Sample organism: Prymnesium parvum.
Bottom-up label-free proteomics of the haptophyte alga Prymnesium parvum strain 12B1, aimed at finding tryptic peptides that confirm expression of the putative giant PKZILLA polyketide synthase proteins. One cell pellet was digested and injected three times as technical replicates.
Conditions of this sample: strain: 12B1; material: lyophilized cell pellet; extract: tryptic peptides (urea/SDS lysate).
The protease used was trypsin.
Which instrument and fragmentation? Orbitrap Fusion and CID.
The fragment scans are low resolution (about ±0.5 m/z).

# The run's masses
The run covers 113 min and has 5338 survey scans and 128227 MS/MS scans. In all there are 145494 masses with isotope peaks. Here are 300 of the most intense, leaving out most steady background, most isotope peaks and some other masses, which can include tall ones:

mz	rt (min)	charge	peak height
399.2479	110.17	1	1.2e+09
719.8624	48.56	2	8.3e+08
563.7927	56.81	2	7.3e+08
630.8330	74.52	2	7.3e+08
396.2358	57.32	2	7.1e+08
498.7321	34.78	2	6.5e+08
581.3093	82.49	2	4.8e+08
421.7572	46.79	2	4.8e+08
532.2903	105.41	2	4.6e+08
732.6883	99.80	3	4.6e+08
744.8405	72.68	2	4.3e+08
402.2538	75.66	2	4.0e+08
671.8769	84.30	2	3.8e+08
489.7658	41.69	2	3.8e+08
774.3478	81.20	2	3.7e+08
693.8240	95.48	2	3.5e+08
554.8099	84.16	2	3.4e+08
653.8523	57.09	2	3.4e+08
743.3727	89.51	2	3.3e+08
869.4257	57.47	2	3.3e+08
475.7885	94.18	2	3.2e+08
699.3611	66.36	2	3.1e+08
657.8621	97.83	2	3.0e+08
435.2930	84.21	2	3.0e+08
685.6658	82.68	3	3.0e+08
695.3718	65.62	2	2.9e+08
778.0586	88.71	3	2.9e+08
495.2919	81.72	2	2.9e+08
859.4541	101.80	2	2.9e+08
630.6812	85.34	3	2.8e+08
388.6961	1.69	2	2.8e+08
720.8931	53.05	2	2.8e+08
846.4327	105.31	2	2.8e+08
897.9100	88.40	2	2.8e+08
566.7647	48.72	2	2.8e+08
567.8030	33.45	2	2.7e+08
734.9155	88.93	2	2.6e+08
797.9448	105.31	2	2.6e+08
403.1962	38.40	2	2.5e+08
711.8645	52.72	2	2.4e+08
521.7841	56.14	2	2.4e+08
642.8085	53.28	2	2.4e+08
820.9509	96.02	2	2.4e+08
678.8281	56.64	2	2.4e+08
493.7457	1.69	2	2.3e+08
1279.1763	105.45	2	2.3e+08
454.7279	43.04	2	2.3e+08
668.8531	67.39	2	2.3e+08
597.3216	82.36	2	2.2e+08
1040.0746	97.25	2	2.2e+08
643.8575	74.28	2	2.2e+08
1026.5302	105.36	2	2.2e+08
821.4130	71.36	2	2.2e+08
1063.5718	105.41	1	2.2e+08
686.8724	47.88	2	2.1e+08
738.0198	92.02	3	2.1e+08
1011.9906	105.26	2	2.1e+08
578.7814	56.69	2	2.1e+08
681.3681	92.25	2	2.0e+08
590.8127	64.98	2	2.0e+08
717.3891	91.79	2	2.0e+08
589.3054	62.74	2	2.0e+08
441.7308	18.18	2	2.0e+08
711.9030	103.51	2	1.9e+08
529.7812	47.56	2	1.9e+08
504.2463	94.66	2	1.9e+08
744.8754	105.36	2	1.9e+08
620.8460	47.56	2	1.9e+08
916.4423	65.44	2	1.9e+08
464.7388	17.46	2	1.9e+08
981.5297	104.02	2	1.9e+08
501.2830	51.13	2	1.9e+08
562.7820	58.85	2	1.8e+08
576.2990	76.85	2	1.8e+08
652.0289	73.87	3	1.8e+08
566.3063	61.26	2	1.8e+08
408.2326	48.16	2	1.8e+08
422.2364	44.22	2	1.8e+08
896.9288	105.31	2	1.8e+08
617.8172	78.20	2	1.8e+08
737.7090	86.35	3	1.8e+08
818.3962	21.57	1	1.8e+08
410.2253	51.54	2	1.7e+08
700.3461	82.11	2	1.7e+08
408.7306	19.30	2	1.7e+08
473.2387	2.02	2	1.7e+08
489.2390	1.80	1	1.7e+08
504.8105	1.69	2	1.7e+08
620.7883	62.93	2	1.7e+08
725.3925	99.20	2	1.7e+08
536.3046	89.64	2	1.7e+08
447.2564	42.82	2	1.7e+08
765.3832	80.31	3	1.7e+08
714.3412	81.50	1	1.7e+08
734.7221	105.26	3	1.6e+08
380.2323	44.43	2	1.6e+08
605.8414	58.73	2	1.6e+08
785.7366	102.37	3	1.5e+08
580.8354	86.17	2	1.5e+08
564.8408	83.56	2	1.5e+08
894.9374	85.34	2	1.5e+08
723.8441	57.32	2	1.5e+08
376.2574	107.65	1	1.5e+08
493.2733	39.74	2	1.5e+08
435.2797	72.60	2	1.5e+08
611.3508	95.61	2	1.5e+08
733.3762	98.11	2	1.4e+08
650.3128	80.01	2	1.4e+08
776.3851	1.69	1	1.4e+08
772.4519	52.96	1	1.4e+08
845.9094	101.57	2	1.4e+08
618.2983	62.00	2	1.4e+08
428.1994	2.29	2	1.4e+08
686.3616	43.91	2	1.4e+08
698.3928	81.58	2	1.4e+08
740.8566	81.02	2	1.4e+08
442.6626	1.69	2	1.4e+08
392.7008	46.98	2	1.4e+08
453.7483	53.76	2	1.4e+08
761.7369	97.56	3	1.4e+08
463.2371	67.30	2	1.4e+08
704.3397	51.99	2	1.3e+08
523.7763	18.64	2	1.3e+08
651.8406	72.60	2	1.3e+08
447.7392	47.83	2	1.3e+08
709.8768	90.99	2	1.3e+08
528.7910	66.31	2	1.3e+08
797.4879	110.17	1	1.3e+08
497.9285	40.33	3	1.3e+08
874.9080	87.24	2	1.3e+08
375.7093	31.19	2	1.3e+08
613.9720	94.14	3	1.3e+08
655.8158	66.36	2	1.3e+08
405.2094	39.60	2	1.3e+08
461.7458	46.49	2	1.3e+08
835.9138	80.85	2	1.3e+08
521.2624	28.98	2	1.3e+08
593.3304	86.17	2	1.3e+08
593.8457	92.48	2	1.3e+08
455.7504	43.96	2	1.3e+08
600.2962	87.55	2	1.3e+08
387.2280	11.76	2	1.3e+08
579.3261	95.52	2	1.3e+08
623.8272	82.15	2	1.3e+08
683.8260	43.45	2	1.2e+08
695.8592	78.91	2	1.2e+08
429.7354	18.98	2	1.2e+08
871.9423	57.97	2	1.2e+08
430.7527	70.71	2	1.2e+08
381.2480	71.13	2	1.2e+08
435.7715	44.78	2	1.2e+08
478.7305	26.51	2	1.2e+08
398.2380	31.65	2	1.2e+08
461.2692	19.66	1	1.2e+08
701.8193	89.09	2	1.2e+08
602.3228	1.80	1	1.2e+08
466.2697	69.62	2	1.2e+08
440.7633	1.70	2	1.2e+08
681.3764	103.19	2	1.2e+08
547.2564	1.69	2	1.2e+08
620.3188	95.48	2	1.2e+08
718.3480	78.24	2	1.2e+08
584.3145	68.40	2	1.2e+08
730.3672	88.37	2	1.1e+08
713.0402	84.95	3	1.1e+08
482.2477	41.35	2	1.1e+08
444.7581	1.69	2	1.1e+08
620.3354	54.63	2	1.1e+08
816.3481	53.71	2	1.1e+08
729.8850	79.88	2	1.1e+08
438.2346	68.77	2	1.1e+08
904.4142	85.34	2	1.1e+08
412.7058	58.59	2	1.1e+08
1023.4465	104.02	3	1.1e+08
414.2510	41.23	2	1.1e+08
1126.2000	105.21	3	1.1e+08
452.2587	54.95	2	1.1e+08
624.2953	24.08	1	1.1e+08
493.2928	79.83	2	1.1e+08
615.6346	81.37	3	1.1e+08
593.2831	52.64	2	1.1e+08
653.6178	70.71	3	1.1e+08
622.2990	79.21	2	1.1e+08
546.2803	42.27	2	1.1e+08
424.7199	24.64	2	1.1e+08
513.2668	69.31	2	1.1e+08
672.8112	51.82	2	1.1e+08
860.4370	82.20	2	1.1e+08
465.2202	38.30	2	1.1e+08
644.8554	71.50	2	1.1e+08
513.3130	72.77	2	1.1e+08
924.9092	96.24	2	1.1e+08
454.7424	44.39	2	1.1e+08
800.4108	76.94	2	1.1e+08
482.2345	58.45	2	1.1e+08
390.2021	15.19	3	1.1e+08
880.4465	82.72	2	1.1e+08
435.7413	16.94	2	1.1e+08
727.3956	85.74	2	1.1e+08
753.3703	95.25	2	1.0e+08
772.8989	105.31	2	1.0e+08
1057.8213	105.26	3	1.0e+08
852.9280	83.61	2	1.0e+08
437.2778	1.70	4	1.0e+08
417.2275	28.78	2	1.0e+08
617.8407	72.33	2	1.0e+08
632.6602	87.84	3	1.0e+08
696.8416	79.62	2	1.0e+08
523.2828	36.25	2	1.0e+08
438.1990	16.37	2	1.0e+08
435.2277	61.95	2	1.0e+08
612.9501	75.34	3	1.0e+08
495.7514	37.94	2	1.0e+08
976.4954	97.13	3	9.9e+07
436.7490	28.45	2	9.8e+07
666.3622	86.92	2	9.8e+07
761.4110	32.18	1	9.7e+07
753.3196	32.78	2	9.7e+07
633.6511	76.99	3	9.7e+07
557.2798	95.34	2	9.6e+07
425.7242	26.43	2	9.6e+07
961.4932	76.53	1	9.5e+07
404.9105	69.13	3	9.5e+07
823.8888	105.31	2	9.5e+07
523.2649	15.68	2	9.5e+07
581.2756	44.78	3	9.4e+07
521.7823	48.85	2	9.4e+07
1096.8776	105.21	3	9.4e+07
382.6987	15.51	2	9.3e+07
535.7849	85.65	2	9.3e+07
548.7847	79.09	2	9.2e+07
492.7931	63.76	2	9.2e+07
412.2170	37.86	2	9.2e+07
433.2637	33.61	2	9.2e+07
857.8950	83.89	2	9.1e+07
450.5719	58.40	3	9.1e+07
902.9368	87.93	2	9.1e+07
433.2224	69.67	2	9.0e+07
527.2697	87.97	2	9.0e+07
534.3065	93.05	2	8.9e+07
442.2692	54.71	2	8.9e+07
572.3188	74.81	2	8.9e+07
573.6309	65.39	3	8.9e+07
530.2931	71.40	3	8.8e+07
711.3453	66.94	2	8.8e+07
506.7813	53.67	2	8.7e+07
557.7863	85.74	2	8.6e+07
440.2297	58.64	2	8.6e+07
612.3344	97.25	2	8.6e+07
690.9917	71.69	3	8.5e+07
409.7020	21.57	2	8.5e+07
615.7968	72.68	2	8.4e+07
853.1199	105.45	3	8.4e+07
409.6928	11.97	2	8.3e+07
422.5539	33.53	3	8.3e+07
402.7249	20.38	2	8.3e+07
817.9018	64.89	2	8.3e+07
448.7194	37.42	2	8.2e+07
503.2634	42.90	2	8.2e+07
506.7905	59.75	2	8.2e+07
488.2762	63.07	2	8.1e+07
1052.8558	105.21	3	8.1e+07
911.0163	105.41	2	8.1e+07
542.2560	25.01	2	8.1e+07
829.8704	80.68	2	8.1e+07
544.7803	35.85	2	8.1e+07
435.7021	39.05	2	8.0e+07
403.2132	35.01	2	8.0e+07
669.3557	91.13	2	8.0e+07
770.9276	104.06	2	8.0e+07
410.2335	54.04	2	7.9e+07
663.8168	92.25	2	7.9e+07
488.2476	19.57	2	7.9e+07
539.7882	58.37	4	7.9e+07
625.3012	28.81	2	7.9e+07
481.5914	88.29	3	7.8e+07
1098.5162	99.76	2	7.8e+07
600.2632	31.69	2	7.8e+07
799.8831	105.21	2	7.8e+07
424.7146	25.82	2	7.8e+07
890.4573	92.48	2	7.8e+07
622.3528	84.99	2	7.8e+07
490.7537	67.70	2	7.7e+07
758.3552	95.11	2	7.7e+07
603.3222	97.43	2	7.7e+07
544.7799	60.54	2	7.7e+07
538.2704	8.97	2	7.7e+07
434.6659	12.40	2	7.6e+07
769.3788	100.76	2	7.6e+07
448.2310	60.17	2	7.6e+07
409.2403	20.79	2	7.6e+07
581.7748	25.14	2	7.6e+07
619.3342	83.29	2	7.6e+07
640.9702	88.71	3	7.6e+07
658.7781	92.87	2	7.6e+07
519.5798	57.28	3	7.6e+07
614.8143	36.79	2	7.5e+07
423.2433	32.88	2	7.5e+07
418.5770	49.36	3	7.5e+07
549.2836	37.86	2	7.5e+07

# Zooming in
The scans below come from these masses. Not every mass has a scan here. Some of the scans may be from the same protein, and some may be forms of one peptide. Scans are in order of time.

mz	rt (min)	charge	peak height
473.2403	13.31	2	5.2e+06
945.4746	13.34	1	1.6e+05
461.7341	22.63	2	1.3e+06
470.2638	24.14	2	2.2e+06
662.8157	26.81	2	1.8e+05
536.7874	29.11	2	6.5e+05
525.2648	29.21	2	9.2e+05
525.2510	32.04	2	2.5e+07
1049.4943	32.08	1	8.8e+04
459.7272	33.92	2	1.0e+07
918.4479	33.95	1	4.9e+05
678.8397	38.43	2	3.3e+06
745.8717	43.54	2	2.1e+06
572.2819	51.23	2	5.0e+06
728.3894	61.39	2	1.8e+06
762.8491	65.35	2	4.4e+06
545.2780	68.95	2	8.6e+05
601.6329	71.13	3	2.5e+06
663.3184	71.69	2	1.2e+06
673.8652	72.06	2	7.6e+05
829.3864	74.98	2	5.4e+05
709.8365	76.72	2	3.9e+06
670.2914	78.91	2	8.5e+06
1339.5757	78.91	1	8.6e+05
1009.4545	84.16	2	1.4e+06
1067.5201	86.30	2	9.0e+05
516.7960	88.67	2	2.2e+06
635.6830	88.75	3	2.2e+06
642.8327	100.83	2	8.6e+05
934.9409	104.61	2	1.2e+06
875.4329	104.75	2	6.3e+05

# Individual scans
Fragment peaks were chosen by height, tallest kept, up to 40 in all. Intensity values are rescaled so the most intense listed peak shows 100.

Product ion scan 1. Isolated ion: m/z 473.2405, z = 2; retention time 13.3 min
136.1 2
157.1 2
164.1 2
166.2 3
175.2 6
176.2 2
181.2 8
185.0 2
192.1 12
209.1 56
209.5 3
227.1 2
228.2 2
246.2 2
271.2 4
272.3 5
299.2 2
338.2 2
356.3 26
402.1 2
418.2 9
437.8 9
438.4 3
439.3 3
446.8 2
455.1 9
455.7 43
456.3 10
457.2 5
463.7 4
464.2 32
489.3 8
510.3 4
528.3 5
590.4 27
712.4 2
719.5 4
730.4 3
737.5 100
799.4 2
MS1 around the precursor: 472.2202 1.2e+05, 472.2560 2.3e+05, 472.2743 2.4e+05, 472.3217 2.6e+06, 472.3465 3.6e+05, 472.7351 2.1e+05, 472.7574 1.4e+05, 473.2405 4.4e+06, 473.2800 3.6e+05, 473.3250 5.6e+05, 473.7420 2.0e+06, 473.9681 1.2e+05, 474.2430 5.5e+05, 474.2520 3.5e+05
Top candidate: AHFTAPSSK
Conf.: 99%
Fragment annotation: y7 (737.5); b2 (209.1); prec-H2O 2+ (464.2); y6 (590.4); b3 (356.3); b2-NH3 (192.1); y8 2+ (437.8); y4 (418.2); y5 (489.3); a2 (181.2); b5 (528.3); y7-H2O (719.5); b5-H2O (510.3); b4-H2O (439.3); b8 (799.4); b7 (712.4)

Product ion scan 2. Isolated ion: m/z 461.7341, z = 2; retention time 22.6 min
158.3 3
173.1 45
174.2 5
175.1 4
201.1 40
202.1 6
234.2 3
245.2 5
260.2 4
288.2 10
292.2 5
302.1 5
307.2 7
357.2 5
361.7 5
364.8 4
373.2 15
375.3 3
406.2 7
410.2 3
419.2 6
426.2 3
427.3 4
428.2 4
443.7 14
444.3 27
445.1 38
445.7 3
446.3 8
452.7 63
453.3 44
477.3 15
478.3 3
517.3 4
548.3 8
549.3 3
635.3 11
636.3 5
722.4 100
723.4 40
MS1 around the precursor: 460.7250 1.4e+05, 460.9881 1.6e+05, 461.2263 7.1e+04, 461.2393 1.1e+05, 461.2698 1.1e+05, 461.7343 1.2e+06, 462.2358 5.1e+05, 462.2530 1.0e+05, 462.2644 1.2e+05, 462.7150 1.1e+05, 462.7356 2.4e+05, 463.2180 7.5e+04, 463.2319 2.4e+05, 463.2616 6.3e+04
Top candidate: SLSSAAVC(cam)K
Conf.: 99%
Fragment annotation: y7 (722.4); prec-H2O 2+ (452.7); a2 (173.1); b2 (201.1); y7 M+1 (723.4); y4 (477.3); y6 (635.3); b3 (288.2); y5 (548.3); y2 (307.2); y3 (406.2); y6 M+1 (636.3); y7 2+ (361.7); b4-H2O (357.2); b6 (517.3); a3 (260.2); y5 M+1 (549.3); b4 (375.3); y4 M+1 (478.3)

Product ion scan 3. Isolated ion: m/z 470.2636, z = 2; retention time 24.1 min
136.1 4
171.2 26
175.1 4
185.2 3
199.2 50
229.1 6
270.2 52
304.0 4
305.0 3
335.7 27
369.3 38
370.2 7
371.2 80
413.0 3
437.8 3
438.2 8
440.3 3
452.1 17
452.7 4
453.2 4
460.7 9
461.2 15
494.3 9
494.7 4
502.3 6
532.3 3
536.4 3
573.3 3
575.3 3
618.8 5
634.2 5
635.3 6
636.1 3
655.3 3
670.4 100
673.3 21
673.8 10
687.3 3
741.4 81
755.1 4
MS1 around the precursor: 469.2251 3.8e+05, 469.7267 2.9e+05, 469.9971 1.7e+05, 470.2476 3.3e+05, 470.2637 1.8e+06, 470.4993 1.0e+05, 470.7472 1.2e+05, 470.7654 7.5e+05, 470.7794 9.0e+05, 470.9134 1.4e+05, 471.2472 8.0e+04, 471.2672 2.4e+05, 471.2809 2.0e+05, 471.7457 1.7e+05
Top candidate: VVAPAPTER
Conf.: 99%
Fragment annotation: y6 (670.4); y7 (741.4); y7 2+ (371.2); b3 (270.2); b2 (199.2); y6 2+ (335.7); a2 (171.2); prec-H2O 2+ (461.2); b5 (438.2); y4 (502.3); y1 (175.1); y5 (573.3)

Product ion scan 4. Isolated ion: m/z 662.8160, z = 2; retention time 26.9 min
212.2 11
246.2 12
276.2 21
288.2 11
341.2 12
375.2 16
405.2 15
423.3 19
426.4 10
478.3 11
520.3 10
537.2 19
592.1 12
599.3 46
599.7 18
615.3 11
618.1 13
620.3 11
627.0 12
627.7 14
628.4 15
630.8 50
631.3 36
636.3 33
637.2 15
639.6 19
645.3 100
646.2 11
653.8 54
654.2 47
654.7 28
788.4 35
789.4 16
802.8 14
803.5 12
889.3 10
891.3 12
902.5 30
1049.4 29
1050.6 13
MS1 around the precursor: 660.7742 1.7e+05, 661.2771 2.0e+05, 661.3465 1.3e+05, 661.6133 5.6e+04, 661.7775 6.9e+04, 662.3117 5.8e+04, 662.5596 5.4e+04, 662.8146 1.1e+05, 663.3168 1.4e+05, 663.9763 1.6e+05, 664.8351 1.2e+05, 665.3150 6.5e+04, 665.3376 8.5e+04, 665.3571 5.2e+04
Top candidate: M(ox)KFNPNVSSER
Conf.: 90%
Fragment annotation: prec-H2O 2+ (653.8); y7 (788.4); y8 (902.5); y9 (1049.4); b2 (276.2); b3 (423.3); b4 (537.2); y7 M+1 (789.4); b3-H2O (405.2); y9 M+1 (1050.6); y4 (478.3); b4-NH3 (520.3)

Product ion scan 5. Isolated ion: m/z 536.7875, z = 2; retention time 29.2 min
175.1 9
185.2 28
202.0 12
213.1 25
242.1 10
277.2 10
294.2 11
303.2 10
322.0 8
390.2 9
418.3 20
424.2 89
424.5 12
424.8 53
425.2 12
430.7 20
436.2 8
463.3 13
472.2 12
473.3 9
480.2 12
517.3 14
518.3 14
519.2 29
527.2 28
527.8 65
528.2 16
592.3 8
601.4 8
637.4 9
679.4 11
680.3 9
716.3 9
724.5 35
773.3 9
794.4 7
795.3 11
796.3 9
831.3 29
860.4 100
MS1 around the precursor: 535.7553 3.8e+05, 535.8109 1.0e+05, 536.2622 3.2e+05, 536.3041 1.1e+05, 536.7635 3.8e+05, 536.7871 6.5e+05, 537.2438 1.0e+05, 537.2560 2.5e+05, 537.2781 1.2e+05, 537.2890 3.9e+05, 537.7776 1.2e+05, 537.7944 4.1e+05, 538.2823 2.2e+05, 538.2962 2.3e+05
Top candidate: IVSGGADGQLR
Conf.: 99%
Fragment annotation: y9 (860.4); prec-H2O 2+ (527.8); a2 (185.2); b2 (213.1); y9 2+ (430.7); y10 2+ (480.2); y7 (716.3); y8 (773.3); y1 (175.1)

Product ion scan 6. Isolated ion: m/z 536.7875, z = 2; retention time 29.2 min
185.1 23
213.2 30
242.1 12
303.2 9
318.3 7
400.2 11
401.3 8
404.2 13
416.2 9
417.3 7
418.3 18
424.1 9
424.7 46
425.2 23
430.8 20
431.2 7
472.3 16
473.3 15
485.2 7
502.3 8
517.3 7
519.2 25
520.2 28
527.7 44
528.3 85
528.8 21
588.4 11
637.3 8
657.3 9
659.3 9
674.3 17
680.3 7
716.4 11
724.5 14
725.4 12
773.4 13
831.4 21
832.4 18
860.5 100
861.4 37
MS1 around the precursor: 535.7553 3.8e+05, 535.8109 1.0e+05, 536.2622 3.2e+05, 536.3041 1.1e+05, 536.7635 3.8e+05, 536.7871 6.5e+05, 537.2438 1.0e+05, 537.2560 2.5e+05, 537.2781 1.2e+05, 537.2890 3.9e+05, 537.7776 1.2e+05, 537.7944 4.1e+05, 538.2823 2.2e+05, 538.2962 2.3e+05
Same precursor as scan 5 and at about the same time. Shared peaks include that scan's b2, y7, y8, y9 and y9 2+.
Top candidate: IVSGGADGQLR
Conf.: 99%
Fragment annotation: y9 (860.5); prec-H2O 2+ (528.3); y9 M+1 (861.4); b2 (213.2); a2 (185.1); y9 2+ (430.8); y4 (473.3); y8 (773.4); y5 (588.4); y7 (716.4); y3 (416.2); y6 (659.3); b8 (657.3); b6 (485.2)

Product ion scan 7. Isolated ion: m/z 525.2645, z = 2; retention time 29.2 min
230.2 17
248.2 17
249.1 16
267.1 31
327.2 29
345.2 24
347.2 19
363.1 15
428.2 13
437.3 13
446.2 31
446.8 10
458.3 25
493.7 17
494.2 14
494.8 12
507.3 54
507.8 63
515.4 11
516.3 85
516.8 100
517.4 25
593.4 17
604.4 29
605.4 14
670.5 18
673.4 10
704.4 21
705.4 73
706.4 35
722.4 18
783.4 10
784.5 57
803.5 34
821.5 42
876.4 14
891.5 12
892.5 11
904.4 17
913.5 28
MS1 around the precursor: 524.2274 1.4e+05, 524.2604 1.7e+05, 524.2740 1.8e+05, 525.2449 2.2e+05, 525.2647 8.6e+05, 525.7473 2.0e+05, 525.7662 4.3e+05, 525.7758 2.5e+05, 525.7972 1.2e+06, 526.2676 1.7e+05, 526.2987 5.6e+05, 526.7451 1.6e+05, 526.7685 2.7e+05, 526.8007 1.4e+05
Top candidate: GTSVTSPMAAK
Conf.: 90%
Fragment annotation: prec-H2O 2+ (516.3); y7 (705.4); y7 M+1 (706.4); b5 (446.2); y6 (604.4); b4-H2O (327.2); b4 (345.2); y6 M+1 (605.4); b5-H2O (428.2); y9 (891.5)

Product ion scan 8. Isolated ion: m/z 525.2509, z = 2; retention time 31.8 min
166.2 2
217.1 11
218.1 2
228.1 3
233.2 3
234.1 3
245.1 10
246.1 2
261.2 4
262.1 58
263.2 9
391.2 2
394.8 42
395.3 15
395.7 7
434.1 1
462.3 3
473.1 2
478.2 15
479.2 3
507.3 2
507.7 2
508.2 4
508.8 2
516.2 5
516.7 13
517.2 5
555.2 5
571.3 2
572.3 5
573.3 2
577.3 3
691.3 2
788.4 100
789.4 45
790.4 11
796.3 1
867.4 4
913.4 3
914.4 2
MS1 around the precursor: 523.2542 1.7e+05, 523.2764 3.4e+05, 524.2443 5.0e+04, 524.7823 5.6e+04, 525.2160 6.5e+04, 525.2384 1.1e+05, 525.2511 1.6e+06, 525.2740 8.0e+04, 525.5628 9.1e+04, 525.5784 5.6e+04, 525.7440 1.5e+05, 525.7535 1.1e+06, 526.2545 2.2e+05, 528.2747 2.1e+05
Compared with scan 4, the neutral mass is about 275.13 Da lighter. Recurring here: scan 4's y4 and y7. Moved by the same mass: scan 4's b4 to 262.1 (b2 here).
Top candidate: FNPNVSSER
Conf.: 99%
Fragment annotation: y7 (788.4); b2 (262.1); y7 M+1 (789.4); y7 2+ (394.8); y4 (478.2); b2-NH3 (245.1); prec-H2O 2+ (516.2); b5 (572.3); b5-NH3 (555.2); y4 M+1 (479.2); a2 (234.1); y5 (577.3); y3 (391.2); b4 (473.1); b5 M+1 (573.3)

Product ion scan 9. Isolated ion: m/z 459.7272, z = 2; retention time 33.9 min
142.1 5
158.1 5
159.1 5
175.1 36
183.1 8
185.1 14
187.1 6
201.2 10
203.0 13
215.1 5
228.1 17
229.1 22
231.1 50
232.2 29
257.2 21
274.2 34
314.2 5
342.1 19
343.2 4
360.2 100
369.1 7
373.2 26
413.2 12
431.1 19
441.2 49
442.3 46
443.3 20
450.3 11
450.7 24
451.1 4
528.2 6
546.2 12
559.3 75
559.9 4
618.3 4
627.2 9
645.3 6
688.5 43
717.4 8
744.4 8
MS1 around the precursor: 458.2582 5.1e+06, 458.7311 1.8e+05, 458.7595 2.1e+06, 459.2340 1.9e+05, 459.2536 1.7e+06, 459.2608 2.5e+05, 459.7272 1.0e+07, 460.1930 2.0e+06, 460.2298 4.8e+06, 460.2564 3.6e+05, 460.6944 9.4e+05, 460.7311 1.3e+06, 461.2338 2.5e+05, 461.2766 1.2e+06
Top candidate: DDEVSVVR
Conf.: 99%
Fragment annotation: b3 (360.2); y5 (559.3); b2 (231.1); b4-H2O (441.2); y6 (688.5); y1 (175.1); y2 (274.2); y3 (373.2); prec-H2O 2+ (450.7); y2-NH3 (257.2); b3-H2O (342.1); a2 (203.0); b5 (546.2); b6-H2O (627.2); b7 (744.4); b6 (645.3); b5-H2O (528.2); y1-NH3 (158.1)

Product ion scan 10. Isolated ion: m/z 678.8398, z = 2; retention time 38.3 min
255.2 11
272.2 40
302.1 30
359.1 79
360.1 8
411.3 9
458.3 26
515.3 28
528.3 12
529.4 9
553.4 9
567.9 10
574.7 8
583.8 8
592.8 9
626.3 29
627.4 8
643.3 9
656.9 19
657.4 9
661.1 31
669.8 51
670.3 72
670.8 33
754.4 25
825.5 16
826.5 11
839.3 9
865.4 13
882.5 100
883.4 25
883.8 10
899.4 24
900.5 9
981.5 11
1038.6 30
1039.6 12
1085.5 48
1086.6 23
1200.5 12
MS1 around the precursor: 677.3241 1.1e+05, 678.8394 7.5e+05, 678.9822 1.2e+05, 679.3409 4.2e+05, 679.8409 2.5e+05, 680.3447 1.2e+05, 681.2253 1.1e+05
Top candidate: (ac)-MQGVGAQNTRPR
Conf.: 99%
Fragment annotation: b3 (359.1); prec-H2O 2+ (669.8); b10 (1085.5); y2 (272.2); y10-NH3 (1038.6); b2 (302.1); y5-NH3 (626.3); b5 (515.3); b4 (458.3); y6-NH3 (754.4); y8 (899.4); b10 M+1 (1086.6); y7-NH3 (825.5); y10 2+ (528.3); y10-NH3 M+1 (1039.6); y9-NH3 (981.5); y7-NH3 M+1 (826.5); y2-NH3 (255.2); y11 2+ (592.8); y4 (529.4); y8 M+1 (900.5); y5 (643.3); y3-NH3 (411.3); y5-NH3 M+1 (627.4); b3 M+1 (360.1)

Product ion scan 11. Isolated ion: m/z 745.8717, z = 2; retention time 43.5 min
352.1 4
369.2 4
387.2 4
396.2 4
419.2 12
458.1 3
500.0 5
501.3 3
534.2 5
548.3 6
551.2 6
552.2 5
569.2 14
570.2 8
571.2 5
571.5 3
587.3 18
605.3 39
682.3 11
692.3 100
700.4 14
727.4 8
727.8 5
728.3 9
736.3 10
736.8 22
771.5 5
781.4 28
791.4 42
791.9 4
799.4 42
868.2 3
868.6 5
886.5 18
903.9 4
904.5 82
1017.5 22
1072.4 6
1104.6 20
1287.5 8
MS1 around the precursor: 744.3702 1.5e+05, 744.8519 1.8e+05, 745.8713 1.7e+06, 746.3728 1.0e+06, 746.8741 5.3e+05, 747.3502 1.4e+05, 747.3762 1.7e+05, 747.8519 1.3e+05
Top candidate: GGGSQSILVSGESGAGK
Conf.: 99%
Fragment annotation: y8 (692.3); y10 (904.5); y9 (791.4); b9 (799.4); y7 (605.3); b9-H2O (781.4); prec-H2O 2+ (736.8); y11 (1017.5); y12 (1104.6); b10 (886.5); b7 (587.3); b7-H2O (569.2); b8 (700.4); y5 (419.2); b8-H2O (682.3); b15 (1287.5); b12 (1072.4); y6 (548.3); a9 (771.5); b5 (387.2); b5-H2O (369.2); y9 2+ (396.2)

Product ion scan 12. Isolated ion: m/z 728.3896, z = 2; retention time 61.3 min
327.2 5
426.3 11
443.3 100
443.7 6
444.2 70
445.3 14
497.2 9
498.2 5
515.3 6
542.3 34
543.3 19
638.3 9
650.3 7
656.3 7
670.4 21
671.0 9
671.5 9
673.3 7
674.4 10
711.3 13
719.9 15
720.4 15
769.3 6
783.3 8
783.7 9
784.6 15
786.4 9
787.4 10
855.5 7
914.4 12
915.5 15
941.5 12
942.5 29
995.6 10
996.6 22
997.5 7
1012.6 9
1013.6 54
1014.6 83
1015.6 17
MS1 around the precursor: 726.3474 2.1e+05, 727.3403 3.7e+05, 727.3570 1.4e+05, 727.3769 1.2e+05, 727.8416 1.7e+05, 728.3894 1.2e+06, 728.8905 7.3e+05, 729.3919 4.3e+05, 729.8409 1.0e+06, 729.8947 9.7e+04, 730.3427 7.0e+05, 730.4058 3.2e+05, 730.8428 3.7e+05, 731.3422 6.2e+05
Top candidate: ESQVASALQVPQAK
Conf.: 90%
Fragment annotation: y4 (443.3); b10 (1013.6); y5 (542.3); b10-NH3 (996.6); y6 (670.4); y9 (941.5); b9 (914.4); y4-NH3 or b4-H2O (426.3); y10-NH3 or b10-H2O (995.6); b8 (786.4); y10 (1012.6); b5-H2O (497.2); b10-NH3 M+1 (997.5); b7 (673.3); b7-NH3 (656.3); b5 (515.3); b8-NH3 (769.3); b3-H2O (327.2)

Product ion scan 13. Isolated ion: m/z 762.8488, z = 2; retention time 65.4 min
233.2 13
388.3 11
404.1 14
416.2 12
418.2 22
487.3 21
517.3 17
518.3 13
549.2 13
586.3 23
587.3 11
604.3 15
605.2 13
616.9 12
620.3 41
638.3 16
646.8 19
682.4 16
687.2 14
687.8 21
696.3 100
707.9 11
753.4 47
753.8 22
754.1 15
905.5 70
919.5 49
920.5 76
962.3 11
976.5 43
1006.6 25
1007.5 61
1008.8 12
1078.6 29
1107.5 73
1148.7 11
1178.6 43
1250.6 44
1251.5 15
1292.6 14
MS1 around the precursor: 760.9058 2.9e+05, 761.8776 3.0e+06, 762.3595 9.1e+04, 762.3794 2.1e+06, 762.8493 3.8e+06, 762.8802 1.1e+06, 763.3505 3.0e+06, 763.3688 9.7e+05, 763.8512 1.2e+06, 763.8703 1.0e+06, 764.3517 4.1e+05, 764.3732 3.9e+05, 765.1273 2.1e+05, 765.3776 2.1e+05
Top candidate: GKFTEQDVAMANVD
Conf.: 99%
Fragment annotation: b13 2+ (696.3); b10 (1107.5); b8 (905.5); prec-H2O 2+ (753.4); b9 (976.5); b11 (1178.6); y6 (620.3); y4 (418.2); b12 2+ (646.8); b12 (1292.6); y5 (549.2); y2 (233.2); b4-H2O (416.2); y9 (962.3)

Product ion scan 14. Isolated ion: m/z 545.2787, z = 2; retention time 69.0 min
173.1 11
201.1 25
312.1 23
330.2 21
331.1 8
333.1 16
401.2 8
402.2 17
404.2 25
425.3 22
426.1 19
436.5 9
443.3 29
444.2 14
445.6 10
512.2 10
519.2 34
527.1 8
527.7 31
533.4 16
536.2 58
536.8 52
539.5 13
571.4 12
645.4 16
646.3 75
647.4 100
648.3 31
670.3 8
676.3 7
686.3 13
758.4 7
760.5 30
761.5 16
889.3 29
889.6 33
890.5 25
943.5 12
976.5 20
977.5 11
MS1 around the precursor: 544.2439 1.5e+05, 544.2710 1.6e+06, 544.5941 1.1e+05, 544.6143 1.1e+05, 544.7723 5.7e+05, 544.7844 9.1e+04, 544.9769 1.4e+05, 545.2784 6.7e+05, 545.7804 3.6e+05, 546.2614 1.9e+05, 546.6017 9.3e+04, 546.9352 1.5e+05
Top candidate: LSELQDAWK
Conf.: 99%
Fragment annotation: y5 (647.4); prec-H2O 2+ (536.2); y4 (519.2); y7 (889.6); y5 M+1 (648.3); y6 (760.5); b4 (443.3); y3 (404.2); b2 (201.1); b3-H2O (312.1); b4-H2O (425.3); b3 (330.2); y8 (976.5); y2 (333.1); y6 M+1 (761.5); b6 (686.3); b8 (943.5); b5 (571.4); y8 M+1 (977.5); a2 (173.1); y7 2+ (445.6)

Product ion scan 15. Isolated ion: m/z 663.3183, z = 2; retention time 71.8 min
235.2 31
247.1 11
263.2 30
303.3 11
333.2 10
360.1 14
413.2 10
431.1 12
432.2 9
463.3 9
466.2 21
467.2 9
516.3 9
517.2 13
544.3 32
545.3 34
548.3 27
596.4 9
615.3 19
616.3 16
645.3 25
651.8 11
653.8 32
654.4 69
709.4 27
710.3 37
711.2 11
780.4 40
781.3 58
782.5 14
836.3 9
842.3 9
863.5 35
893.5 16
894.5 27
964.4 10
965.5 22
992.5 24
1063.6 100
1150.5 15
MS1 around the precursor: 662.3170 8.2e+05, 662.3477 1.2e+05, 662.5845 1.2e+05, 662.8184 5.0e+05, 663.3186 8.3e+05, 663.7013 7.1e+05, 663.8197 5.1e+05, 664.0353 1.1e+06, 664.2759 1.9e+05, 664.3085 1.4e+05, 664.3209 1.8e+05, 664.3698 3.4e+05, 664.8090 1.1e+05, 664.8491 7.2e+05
Top candidate: YVAESDLSQWK
Conf.: 99%
Fragment annotation: y9 (1063.6); prec-H2O 2+ (654.4); y7 (863.5); a2 (235.2); b2 (263.2); y4 (548.3); y8 (992.5); a9 (965.5); y2 (333.2); b4 (463.3)

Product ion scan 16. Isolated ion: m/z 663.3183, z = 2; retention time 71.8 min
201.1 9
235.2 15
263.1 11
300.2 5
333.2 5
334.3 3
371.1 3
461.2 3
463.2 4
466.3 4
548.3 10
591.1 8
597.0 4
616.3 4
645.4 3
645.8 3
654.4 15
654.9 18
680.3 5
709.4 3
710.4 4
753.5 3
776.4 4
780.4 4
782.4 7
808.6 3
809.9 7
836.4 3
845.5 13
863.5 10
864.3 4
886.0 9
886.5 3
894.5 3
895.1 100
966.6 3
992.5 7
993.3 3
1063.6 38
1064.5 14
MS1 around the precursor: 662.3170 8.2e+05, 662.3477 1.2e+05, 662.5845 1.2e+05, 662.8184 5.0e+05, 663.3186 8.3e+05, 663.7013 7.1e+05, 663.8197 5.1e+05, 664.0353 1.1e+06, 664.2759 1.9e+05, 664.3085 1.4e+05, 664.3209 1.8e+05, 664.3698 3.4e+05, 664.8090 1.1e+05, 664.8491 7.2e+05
The same precursor as scan 15 and at about the same time. The peaks in common include scan 15's b2, b4, y2, y4, y7, y8 and y9.
Top candidate: YVAESDLSQWK
Conf.: 99%
Fragment annotation: y9 (1063.6); a2 (235.2); prec-H2O 2+ (654.4); y9 M+1 (1064.5); y7-H2O (845.5); b2 (263.1); y4 (548.3); y7 (863.5); y8 (992.5); y2 (333.2); y6 (776.4); b4 (463.2); y7 M+1 (864.3); y3 (461.2)

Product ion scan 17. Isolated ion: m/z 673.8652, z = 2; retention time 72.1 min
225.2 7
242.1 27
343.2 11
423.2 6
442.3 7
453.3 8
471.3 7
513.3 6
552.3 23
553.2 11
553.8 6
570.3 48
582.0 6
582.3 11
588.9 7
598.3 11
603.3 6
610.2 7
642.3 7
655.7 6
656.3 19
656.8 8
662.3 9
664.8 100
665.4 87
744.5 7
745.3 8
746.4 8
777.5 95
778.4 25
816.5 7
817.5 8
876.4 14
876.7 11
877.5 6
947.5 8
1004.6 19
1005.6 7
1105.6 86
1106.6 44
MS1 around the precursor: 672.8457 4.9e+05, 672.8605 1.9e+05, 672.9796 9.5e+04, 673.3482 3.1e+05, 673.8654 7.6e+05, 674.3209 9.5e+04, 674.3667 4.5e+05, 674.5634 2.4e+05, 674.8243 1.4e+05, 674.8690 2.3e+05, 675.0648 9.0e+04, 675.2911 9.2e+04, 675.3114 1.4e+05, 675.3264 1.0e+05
Top candidate: LQTGAVPASVFEK
Conf.: 99%
Fragment annotation: prec-H2O 2+ (664.8); y7 (777.5); y11 (1105.6); b6 (570.3); y11 M+1 (1106.6); b2 (242.1); y7 M+1 (778.4); b6-H2O (552.3); y10 (1004.6); y8 (876.4); b3 (343.2); b6-H2O M+1 (553.2); y6-H2O (662.3); y9 (947.5); b5-H2O (453.3); y10 M+1 (1005.6); b2-NH3 (225.2); b5 (471.3); y3 (423.2); y11 2+ (553.8)

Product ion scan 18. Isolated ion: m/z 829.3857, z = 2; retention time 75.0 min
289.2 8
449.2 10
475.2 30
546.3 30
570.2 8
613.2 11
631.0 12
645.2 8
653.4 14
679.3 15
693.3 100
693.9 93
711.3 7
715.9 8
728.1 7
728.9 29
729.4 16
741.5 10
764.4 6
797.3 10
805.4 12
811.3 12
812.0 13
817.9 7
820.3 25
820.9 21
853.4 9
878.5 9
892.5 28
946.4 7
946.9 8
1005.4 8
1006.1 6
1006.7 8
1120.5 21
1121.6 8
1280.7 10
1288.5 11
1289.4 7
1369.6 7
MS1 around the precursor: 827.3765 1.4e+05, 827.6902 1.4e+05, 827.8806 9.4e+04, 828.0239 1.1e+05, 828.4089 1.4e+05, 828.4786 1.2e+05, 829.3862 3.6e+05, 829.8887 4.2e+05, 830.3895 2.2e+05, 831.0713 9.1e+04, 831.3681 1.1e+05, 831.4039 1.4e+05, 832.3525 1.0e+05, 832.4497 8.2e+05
Top candidate: SNAPPADISC(cam)VAWNR
Conf.: 99%
Fragment annotation: y12 2+ (693.3); y4 (546.3); y3 (475.2); y13 2+ (728.9); y7 (892.5); prec-H2O 2+ (820.3); y9 (1120.5); b7 (653.4); y6 (805.4); y11 (1288.5); b5-H2O (449.2); b9 (853.4); y5 or y11 2+ (645.2); y2 (289.2); y9 M+1 (1121.6); y8 (1005.4); b13 (1369.6); y11 M+1 (1289.4)

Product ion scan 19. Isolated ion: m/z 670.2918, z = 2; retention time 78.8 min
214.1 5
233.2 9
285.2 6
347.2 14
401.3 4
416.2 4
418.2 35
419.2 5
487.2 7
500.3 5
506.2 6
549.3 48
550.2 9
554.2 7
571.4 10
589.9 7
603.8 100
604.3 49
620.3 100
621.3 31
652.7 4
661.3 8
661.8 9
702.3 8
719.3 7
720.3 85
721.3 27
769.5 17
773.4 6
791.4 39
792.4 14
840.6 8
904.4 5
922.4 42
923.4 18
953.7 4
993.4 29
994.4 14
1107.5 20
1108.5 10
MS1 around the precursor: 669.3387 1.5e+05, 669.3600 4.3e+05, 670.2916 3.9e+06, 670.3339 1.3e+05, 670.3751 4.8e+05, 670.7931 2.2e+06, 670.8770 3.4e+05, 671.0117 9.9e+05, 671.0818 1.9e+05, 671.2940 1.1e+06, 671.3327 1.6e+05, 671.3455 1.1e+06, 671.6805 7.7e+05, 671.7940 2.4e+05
Compared with scan 13, this peptide measures about 185.11 Da lighter. Recurring here: scan 13's y2, y4, y5 and y6. Shifted by that mass: that scan's b8 to 720.3 (b6 here), b9 to 791.4 (b7 here), b10 to 922.4 (b8 here), b11 to 993.4 (b9 here), b12 to 1107.5 (b10 here).
Top candidate: FTEQDVAMANVD
Conf.: 99%
Fragment annotation: y6 (620.3); b6 (720.3); b5-NH3 (604.3); y5 (549.3); b8 (922.4); b7 (791.4); y4 (418.2); b9 (993.4); b6 M+1 (721.3); b10 (1107.5); b8 M+1 (923.4); b7 M+1 (792.4); y3 (347.2); b9 M+1 (994.4); b10 M+1 (1108.5); y2 (233.2); y5 M+1 (550.2); prec-H2O 2+ (661.3); y7 (719.3); b7-H2O (773.4); b4 (506.2); y4 M+1 (419.2); b8-H2O (904.4); y4-NH3 (401.3)

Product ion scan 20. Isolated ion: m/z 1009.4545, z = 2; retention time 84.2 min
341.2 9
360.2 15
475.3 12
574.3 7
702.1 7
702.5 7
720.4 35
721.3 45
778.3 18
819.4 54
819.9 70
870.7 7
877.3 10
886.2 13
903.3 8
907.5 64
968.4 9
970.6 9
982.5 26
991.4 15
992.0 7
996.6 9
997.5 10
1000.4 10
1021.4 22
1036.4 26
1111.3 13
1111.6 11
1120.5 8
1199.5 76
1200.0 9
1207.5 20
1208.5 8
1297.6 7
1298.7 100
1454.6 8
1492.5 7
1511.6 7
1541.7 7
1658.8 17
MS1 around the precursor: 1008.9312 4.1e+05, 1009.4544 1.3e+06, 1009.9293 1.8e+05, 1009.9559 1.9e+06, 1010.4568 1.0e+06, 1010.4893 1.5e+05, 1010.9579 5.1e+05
Top candidate: YTDPSGVVYEGEFVDGQR
Conf.: 99%
Fragment annotation: y11 (1298.7); y10 (1199.5); y15 2+ (819.9); y8 (907.5); b8 (819.4); y6 (721.3); b7 (720.4); b9 (982.5); y9 (1036.4); b15 (1658.8); y3 (360.2); b10 (1111.3); y4 (475.3); y16 2+ (877.3); prec-H2O 2+ (1000.4); y13 (1454.6); b12 (1297.6); b7-H2O (702.5); y14 (1541.7); y5 (574.3)

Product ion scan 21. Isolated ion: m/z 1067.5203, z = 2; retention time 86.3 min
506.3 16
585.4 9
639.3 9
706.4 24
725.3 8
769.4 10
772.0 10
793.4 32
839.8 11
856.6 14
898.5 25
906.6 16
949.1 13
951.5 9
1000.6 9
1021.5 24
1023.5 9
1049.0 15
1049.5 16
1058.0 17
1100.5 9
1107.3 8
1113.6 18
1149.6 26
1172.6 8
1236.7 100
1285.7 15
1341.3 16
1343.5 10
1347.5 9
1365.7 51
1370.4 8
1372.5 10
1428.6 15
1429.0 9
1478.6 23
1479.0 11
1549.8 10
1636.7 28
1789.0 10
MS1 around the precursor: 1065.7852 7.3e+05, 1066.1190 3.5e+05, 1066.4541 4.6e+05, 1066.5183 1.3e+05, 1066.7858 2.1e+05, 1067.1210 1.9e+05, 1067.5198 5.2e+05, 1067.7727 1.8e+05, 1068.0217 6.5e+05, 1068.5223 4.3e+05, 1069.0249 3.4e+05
Top candidate: AGQLQSALESQDLSSLC(cam)AQK
Conf.: 99%
Fragment annotation: y11 (1236.7); y12 (1365.7); y7 (793.4); y15 (1636.7); y10 (1149.6); b9 (898.5); y6 (706.4); y9 (1021.5); y13 (1478.6); b11 (1113.6); y4 (506.3); y8 (906.6); b14 (1428.6); b17 (1789.0); b8 (769.4); y14 (1549.8); b7-NH3 (639.3); b6 (585.4)

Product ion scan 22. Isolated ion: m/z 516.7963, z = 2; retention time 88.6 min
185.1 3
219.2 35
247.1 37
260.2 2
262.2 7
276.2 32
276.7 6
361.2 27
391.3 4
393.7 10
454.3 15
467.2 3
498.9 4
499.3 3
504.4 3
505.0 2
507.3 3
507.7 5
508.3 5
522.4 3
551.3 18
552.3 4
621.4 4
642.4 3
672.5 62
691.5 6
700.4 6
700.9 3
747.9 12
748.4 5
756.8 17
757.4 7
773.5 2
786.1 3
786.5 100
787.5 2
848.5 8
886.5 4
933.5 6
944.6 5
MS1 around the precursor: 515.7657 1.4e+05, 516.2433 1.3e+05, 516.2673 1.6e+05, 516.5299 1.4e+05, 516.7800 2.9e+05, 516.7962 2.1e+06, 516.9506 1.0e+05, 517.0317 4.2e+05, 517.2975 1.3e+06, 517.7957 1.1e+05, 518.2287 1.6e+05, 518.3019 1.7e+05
Top candidate: VFNPALMLK
Conf.: 99%
Fragment annotation: y7 (786.5); y6 (672.5); b2 (247.1); a2 (219.2); b3 (361.2); y7 2+ (393.7); y8 (933.5); b8 (886.5); y3 (391.3); b6 (642.4); y4 (504.4); b7 (773.5); y7 M+1 (787.5); y2 (260.2)

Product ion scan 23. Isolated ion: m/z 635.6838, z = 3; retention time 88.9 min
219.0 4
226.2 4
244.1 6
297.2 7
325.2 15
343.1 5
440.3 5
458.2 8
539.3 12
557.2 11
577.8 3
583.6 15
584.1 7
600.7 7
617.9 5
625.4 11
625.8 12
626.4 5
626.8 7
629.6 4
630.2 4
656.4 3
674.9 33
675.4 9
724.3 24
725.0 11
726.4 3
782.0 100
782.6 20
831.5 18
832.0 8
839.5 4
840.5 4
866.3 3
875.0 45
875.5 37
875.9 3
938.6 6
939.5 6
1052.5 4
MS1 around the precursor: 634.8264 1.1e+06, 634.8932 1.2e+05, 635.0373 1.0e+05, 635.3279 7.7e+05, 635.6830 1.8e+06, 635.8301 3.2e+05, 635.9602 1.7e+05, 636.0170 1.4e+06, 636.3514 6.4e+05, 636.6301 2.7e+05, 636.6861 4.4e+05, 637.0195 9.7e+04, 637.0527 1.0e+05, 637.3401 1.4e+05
Top candidate: GVSVDVVPVITDHEIVAR
Conf.: 99%
Fragment annotation: y14 2+ (782.0); y16 2+ (875.0); y12 2+ (674.9); y15 2+ (831.5); b4-H2O (325.2); y16 3+ (583.6); y11 2+ (625.8); b6-H2O (539.3); b6 (557.2); b3 (244.1); b4 (343.1); prec-H2O 3+ (629.6); y7 (839.5); b7 (656.4)

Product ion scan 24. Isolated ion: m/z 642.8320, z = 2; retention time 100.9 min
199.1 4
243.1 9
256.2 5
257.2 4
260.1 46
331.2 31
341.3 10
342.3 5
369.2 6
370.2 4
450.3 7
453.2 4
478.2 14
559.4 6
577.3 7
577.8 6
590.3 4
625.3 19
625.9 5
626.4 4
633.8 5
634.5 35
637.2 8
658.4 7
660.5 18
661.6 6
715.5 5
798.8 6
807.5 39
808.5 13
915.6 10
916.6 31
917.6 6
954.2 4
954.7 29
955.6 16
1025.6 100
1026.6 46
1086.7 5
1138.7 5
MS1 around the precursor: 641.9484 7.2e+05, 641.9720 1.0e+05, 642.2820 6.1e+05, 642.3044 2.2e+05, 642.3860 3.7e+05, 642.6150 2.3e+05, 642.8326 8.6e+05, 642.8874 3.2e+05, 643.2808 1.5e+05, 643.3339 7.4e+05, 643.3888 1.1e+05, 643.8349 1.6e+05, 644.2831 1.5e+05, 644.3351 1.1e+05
Top candidate: MQAFFTDALIK
Conf.: 99%
Fragment annotation: y9 (1025.6); b2 (260.1); y9 M+1 (1026.6); y7 (807.5); b3 (331.2); y8 (954.7); b5 (625.3); y6 (660.5); y8 M+1 (955.6); b4 (478.2); y7 M+1 (808.5); b2-NH3 (243.1); y10 2+ (577.3); a4 (450.3); y6 M+1 (661.6); y5 (559.4); b10 (1138.7)

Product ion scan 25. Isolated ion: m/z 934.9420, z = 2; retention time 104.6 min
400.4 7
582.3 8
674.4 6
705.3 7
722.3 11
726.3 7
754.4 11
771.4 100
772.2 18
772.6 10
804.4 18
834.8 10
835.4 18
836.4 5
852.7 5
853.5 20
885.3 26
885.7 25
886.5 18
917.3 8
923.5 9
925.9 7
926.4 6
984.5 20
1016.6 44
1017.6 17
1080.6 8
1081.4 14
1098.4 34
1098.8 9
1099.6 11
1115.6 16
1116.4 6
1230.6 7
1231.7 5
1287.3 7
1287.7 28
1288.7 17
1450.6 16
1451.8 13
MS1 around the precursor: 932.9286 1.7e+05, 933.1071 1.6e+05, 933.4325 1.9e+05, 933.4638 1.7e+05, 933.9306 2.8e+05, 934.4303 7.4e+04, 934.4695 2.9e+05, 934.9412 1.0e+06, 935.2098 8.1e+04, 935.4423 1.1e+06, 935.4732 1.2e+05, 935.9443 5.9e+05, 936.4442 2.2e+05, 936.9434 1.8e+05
Top candidate: LSFAYGDVMNPGDDLVR
Conf.: 99%
Fragment annotation: y7 (771.4); y9 (1016.6); b10 (1098.4); y12 (1287.7); y8 (885.3); b8 (853.5); b9 (984.5); y9 M+1 (1017.6); y12 M+1 (1288.7); y10 (1115.6); y13 (1450.6); b10-NH3 (1081.4); y13 M+1 (1451.8); b7 (754.4); y15 2+ (834.8); b10-H2O (1080.6); b5 (582.3); y11 (1230.6); prec-H2O 2+ (925.9); a7 (726.3); y10 M+1 (1116.4); y6 (674.4); y11 M+1 (1231.7)

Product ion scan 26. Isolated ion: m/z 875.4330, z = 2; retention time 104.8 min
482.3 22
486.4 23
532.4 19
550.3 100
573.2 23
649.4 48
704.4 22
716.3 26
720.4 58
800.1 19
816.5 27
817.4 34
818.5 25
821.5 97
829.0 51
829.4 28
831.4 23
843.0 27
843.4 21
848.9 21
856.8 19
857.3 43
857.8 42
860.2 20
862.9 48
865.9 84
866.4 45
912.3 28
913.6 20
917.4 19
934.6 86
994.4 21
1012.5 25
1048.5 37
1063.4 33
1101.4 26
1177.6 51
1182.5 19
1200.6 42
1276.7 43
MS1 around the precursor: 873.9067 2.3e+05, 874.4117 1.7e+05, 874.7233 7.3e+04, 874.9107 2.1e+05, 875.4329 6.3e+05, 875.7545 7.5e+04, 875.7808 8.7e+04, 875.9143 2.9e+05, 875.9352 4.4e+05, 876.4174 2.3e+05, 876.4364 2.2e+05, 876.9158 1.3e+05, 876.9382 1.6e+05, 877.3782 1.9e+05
Top candidate: LSDGTVNELTAVLM(ox)DR
Conf.: 99%
Fragment annotation: y4 (550.3); y7 (821.5); y8 (934.6); y6 (720.4); y10 (1177.6); y5 (649.4); prec-H2O 2+ (866.4); y11 (1276.7); b12 (1200.6); y9 (1063.4); b8 (816.5); b11 (1101.4); b10-H2O (1012.5); b6 (573.2); y9 2+ (532.4)

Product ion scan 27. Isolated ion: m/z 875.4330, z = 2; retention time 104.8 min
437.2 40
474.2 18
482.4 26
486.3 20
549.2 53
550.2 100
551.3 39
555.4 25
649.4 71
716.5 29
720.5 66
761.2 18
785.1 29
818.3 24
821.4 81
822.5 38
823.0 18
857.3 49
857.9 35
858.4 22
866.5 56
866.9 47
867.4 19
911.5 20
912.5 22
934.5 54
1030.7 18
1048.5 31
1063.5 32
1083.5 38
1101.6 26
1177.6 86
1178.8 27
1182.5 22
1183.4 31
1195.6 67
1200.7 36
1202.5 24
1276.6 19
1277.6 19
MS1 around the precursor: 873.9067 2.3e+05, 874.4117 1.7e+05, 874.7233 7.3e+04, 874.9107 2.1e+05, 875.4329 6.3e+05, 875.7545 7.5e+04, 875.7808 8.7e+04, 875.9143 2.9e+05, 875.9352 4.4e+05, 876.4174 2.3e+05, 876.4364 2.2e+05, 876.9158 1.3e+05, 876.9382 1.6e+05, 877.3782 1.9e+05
Same precursor as scan 26 and at about the same time. The peaks in common include that scan's y4, y5, y6, y7, y8, y9, y10 and y11.
Top candidate: LSDGTVNELTAVLM(ox)DR
Conf.: 99%
Fragment annotation: y4 (550.2); y10 (1177.6); y7 (821.4); y5 (649.4); y6 (720.5); prec-H2O 2+ (866.5); y8 (934.5); y3 (437.2); y4 M+1 (551.3); y7 M+1 (822.5); b11-H2O (1083.5); b12 (1200.7); y9 (1063.5); y10 M+1 (1178.8); b11 (1101.6); b6-H2O (555.4); b9-NH3 (912.5); b12-H2O (1182.5); b9-H2O (911.5); y11 (1276.6); y11 M+1 (1277.6); b5 (474.2)

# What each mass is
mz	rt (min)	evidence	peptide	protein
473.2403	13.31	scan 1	AHFTAPSSK	KOW domain-containing protein (A0AB34JSG5)
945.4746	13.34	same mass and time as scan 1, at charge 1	AHFTAPSSK	KOW domain-containing protein (A0AB34JSG5)
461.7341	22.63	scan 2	SLSSAAVC(cam)K	Myosin motor domain-containing protein (A0AB34IPD0)
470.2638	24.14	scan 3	VVAPAPTER	Myosin motor domain-containing protein (A0AB34IPD0)
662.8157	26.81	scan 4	M(ox)KFNPNVSSER	KOW domain-containing protein (A0AB34JSG5)
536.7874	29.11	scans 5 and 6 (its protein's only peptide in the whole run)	IVSGGADGQLR	Ribosome biogenesis protein WDR12 homolog (A0AB34K0V2) (rests on one peptide)
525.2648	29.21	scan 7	GTSVTSPMAAK	Myosin motor domain-containing protein (A0AB34IPD0)
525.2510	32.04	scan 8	FNPNVSSER	KOW domain-containing protein (A0AB34JSG5)
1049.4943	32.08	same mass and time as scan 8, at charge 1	FNPNVSSER	KOW domain-containing protein (A0AB34JSG5)
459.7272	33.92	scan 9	DDEVSVVR	KOW domain-containing protein (A0AB34JSG5)
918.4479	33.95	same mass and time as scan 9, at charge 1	DDEVSVVR	KOW domain-containing protein (A0AB34JSG5)
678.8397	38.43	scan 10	(ac)-MQGVGAQNTRPR	Sec16 Sec23-binding domain-containing protein (A0AB34K0E0)
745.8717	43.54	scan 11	GGGSQSILVSGESGAGK	Myosin motor domain-containing protein (A0AB34IPD0)
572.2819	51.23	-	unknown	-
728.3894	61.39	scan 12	ESQVASALQVPQAK	Myosin motor domain-containing protein (A0AB34IPD0)
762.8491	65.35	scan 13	GKFTEQDVAMANVD	KOW domain-containing protein (A0AB34JSG5)
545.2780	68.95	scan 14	LSELQDAWK	Myosin motor domain-containing protein (A0AB34IPD0)
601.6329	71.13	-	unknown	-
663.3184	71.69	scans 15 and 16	YVAESDLSQWK	Sec16 Sec23-binding domain-containing protein (A0AB34K0E0)
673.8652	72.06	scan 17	LQTGAVPASVFEK	Sec16 Sec23-binding domain-containing protein (A0AB34K0E0)
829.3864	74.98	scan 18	SNAPPADISC(cam)VAWNR	Sec16 Sec23-binding domain-containing protein (A0AB34K0E0)
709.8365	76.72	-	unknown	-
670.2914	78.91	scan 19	FTEQDVAMANVD	KOW domain-containing protein (A0AB34JSG5)
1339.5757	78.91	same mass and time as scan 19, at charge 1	FTEQDVAMANVD	KOW domain-containing protein (A0AB34JSG5)
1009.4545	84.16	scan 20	YTDPSGVVYEGEFVDGQR	Myosin motor domain-containing protein (A0AB34IPD0)
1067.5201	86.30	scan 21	AGQLQSALESQDLSSLC(cam)AQK	Sec16 Sec23-binding domain-containing protein (A0AB34K0E0)
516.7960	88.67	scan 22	VFNPALMLK	Sec16 Sec23-binding domain-containing protein (A0AB34K0E0)
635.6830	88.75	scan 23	GVSVDVVPVITDHEIVAR	Sec16 Sec23-binding domain-containing protein (A0AB34K0E0)
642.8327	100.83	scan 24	MQAFFTDALIK	Myosin motor domain-containing protein (A0AB34IPD0)
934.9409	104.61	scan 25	LSFAYGDVMNPGDDLVR	Myosin motor domain-containing protein (A0AB34IPD0)
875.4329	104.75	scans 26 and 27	LSDGTVNELTAVLM(ox)DR	Sec16 Sec23-binding domain-containing protein (A0AB34K0E0)

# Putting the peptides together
- Scans 1, 4, 8, 9, 13 and 19: 6 peptides of KOW domain-containing protein (AB1Y20_018822, A0AB34JSG5). These scans cover residues 1-11, 17-25, 52-59 and 132-145 of its 145 residues.
- Scans 2, 3, 7, 11, 12, 14, 20, 24 and 25: 9 peptides of Myosin motor domain-containing protein (AB1Y20_010655, A0AB34IPD0). These scans cover residues 59-75, 155-171, 249-257, 357-370, 465-475, 712-720, 819-838 and 1021-1038 of its 1067 residues.
- Scans 10, 15, 16, 17, 18, 21, 22, 23, 26 and 27: 8 peptides of Sec16 Sec23-binding domain-containing protein (AB1Y20_015394, A0AB34K0E0). These scans cover residues 1-12, 110-118, 178-192, 398-435, 629-639, 760-775 and 988-1000 of its 1052 residues.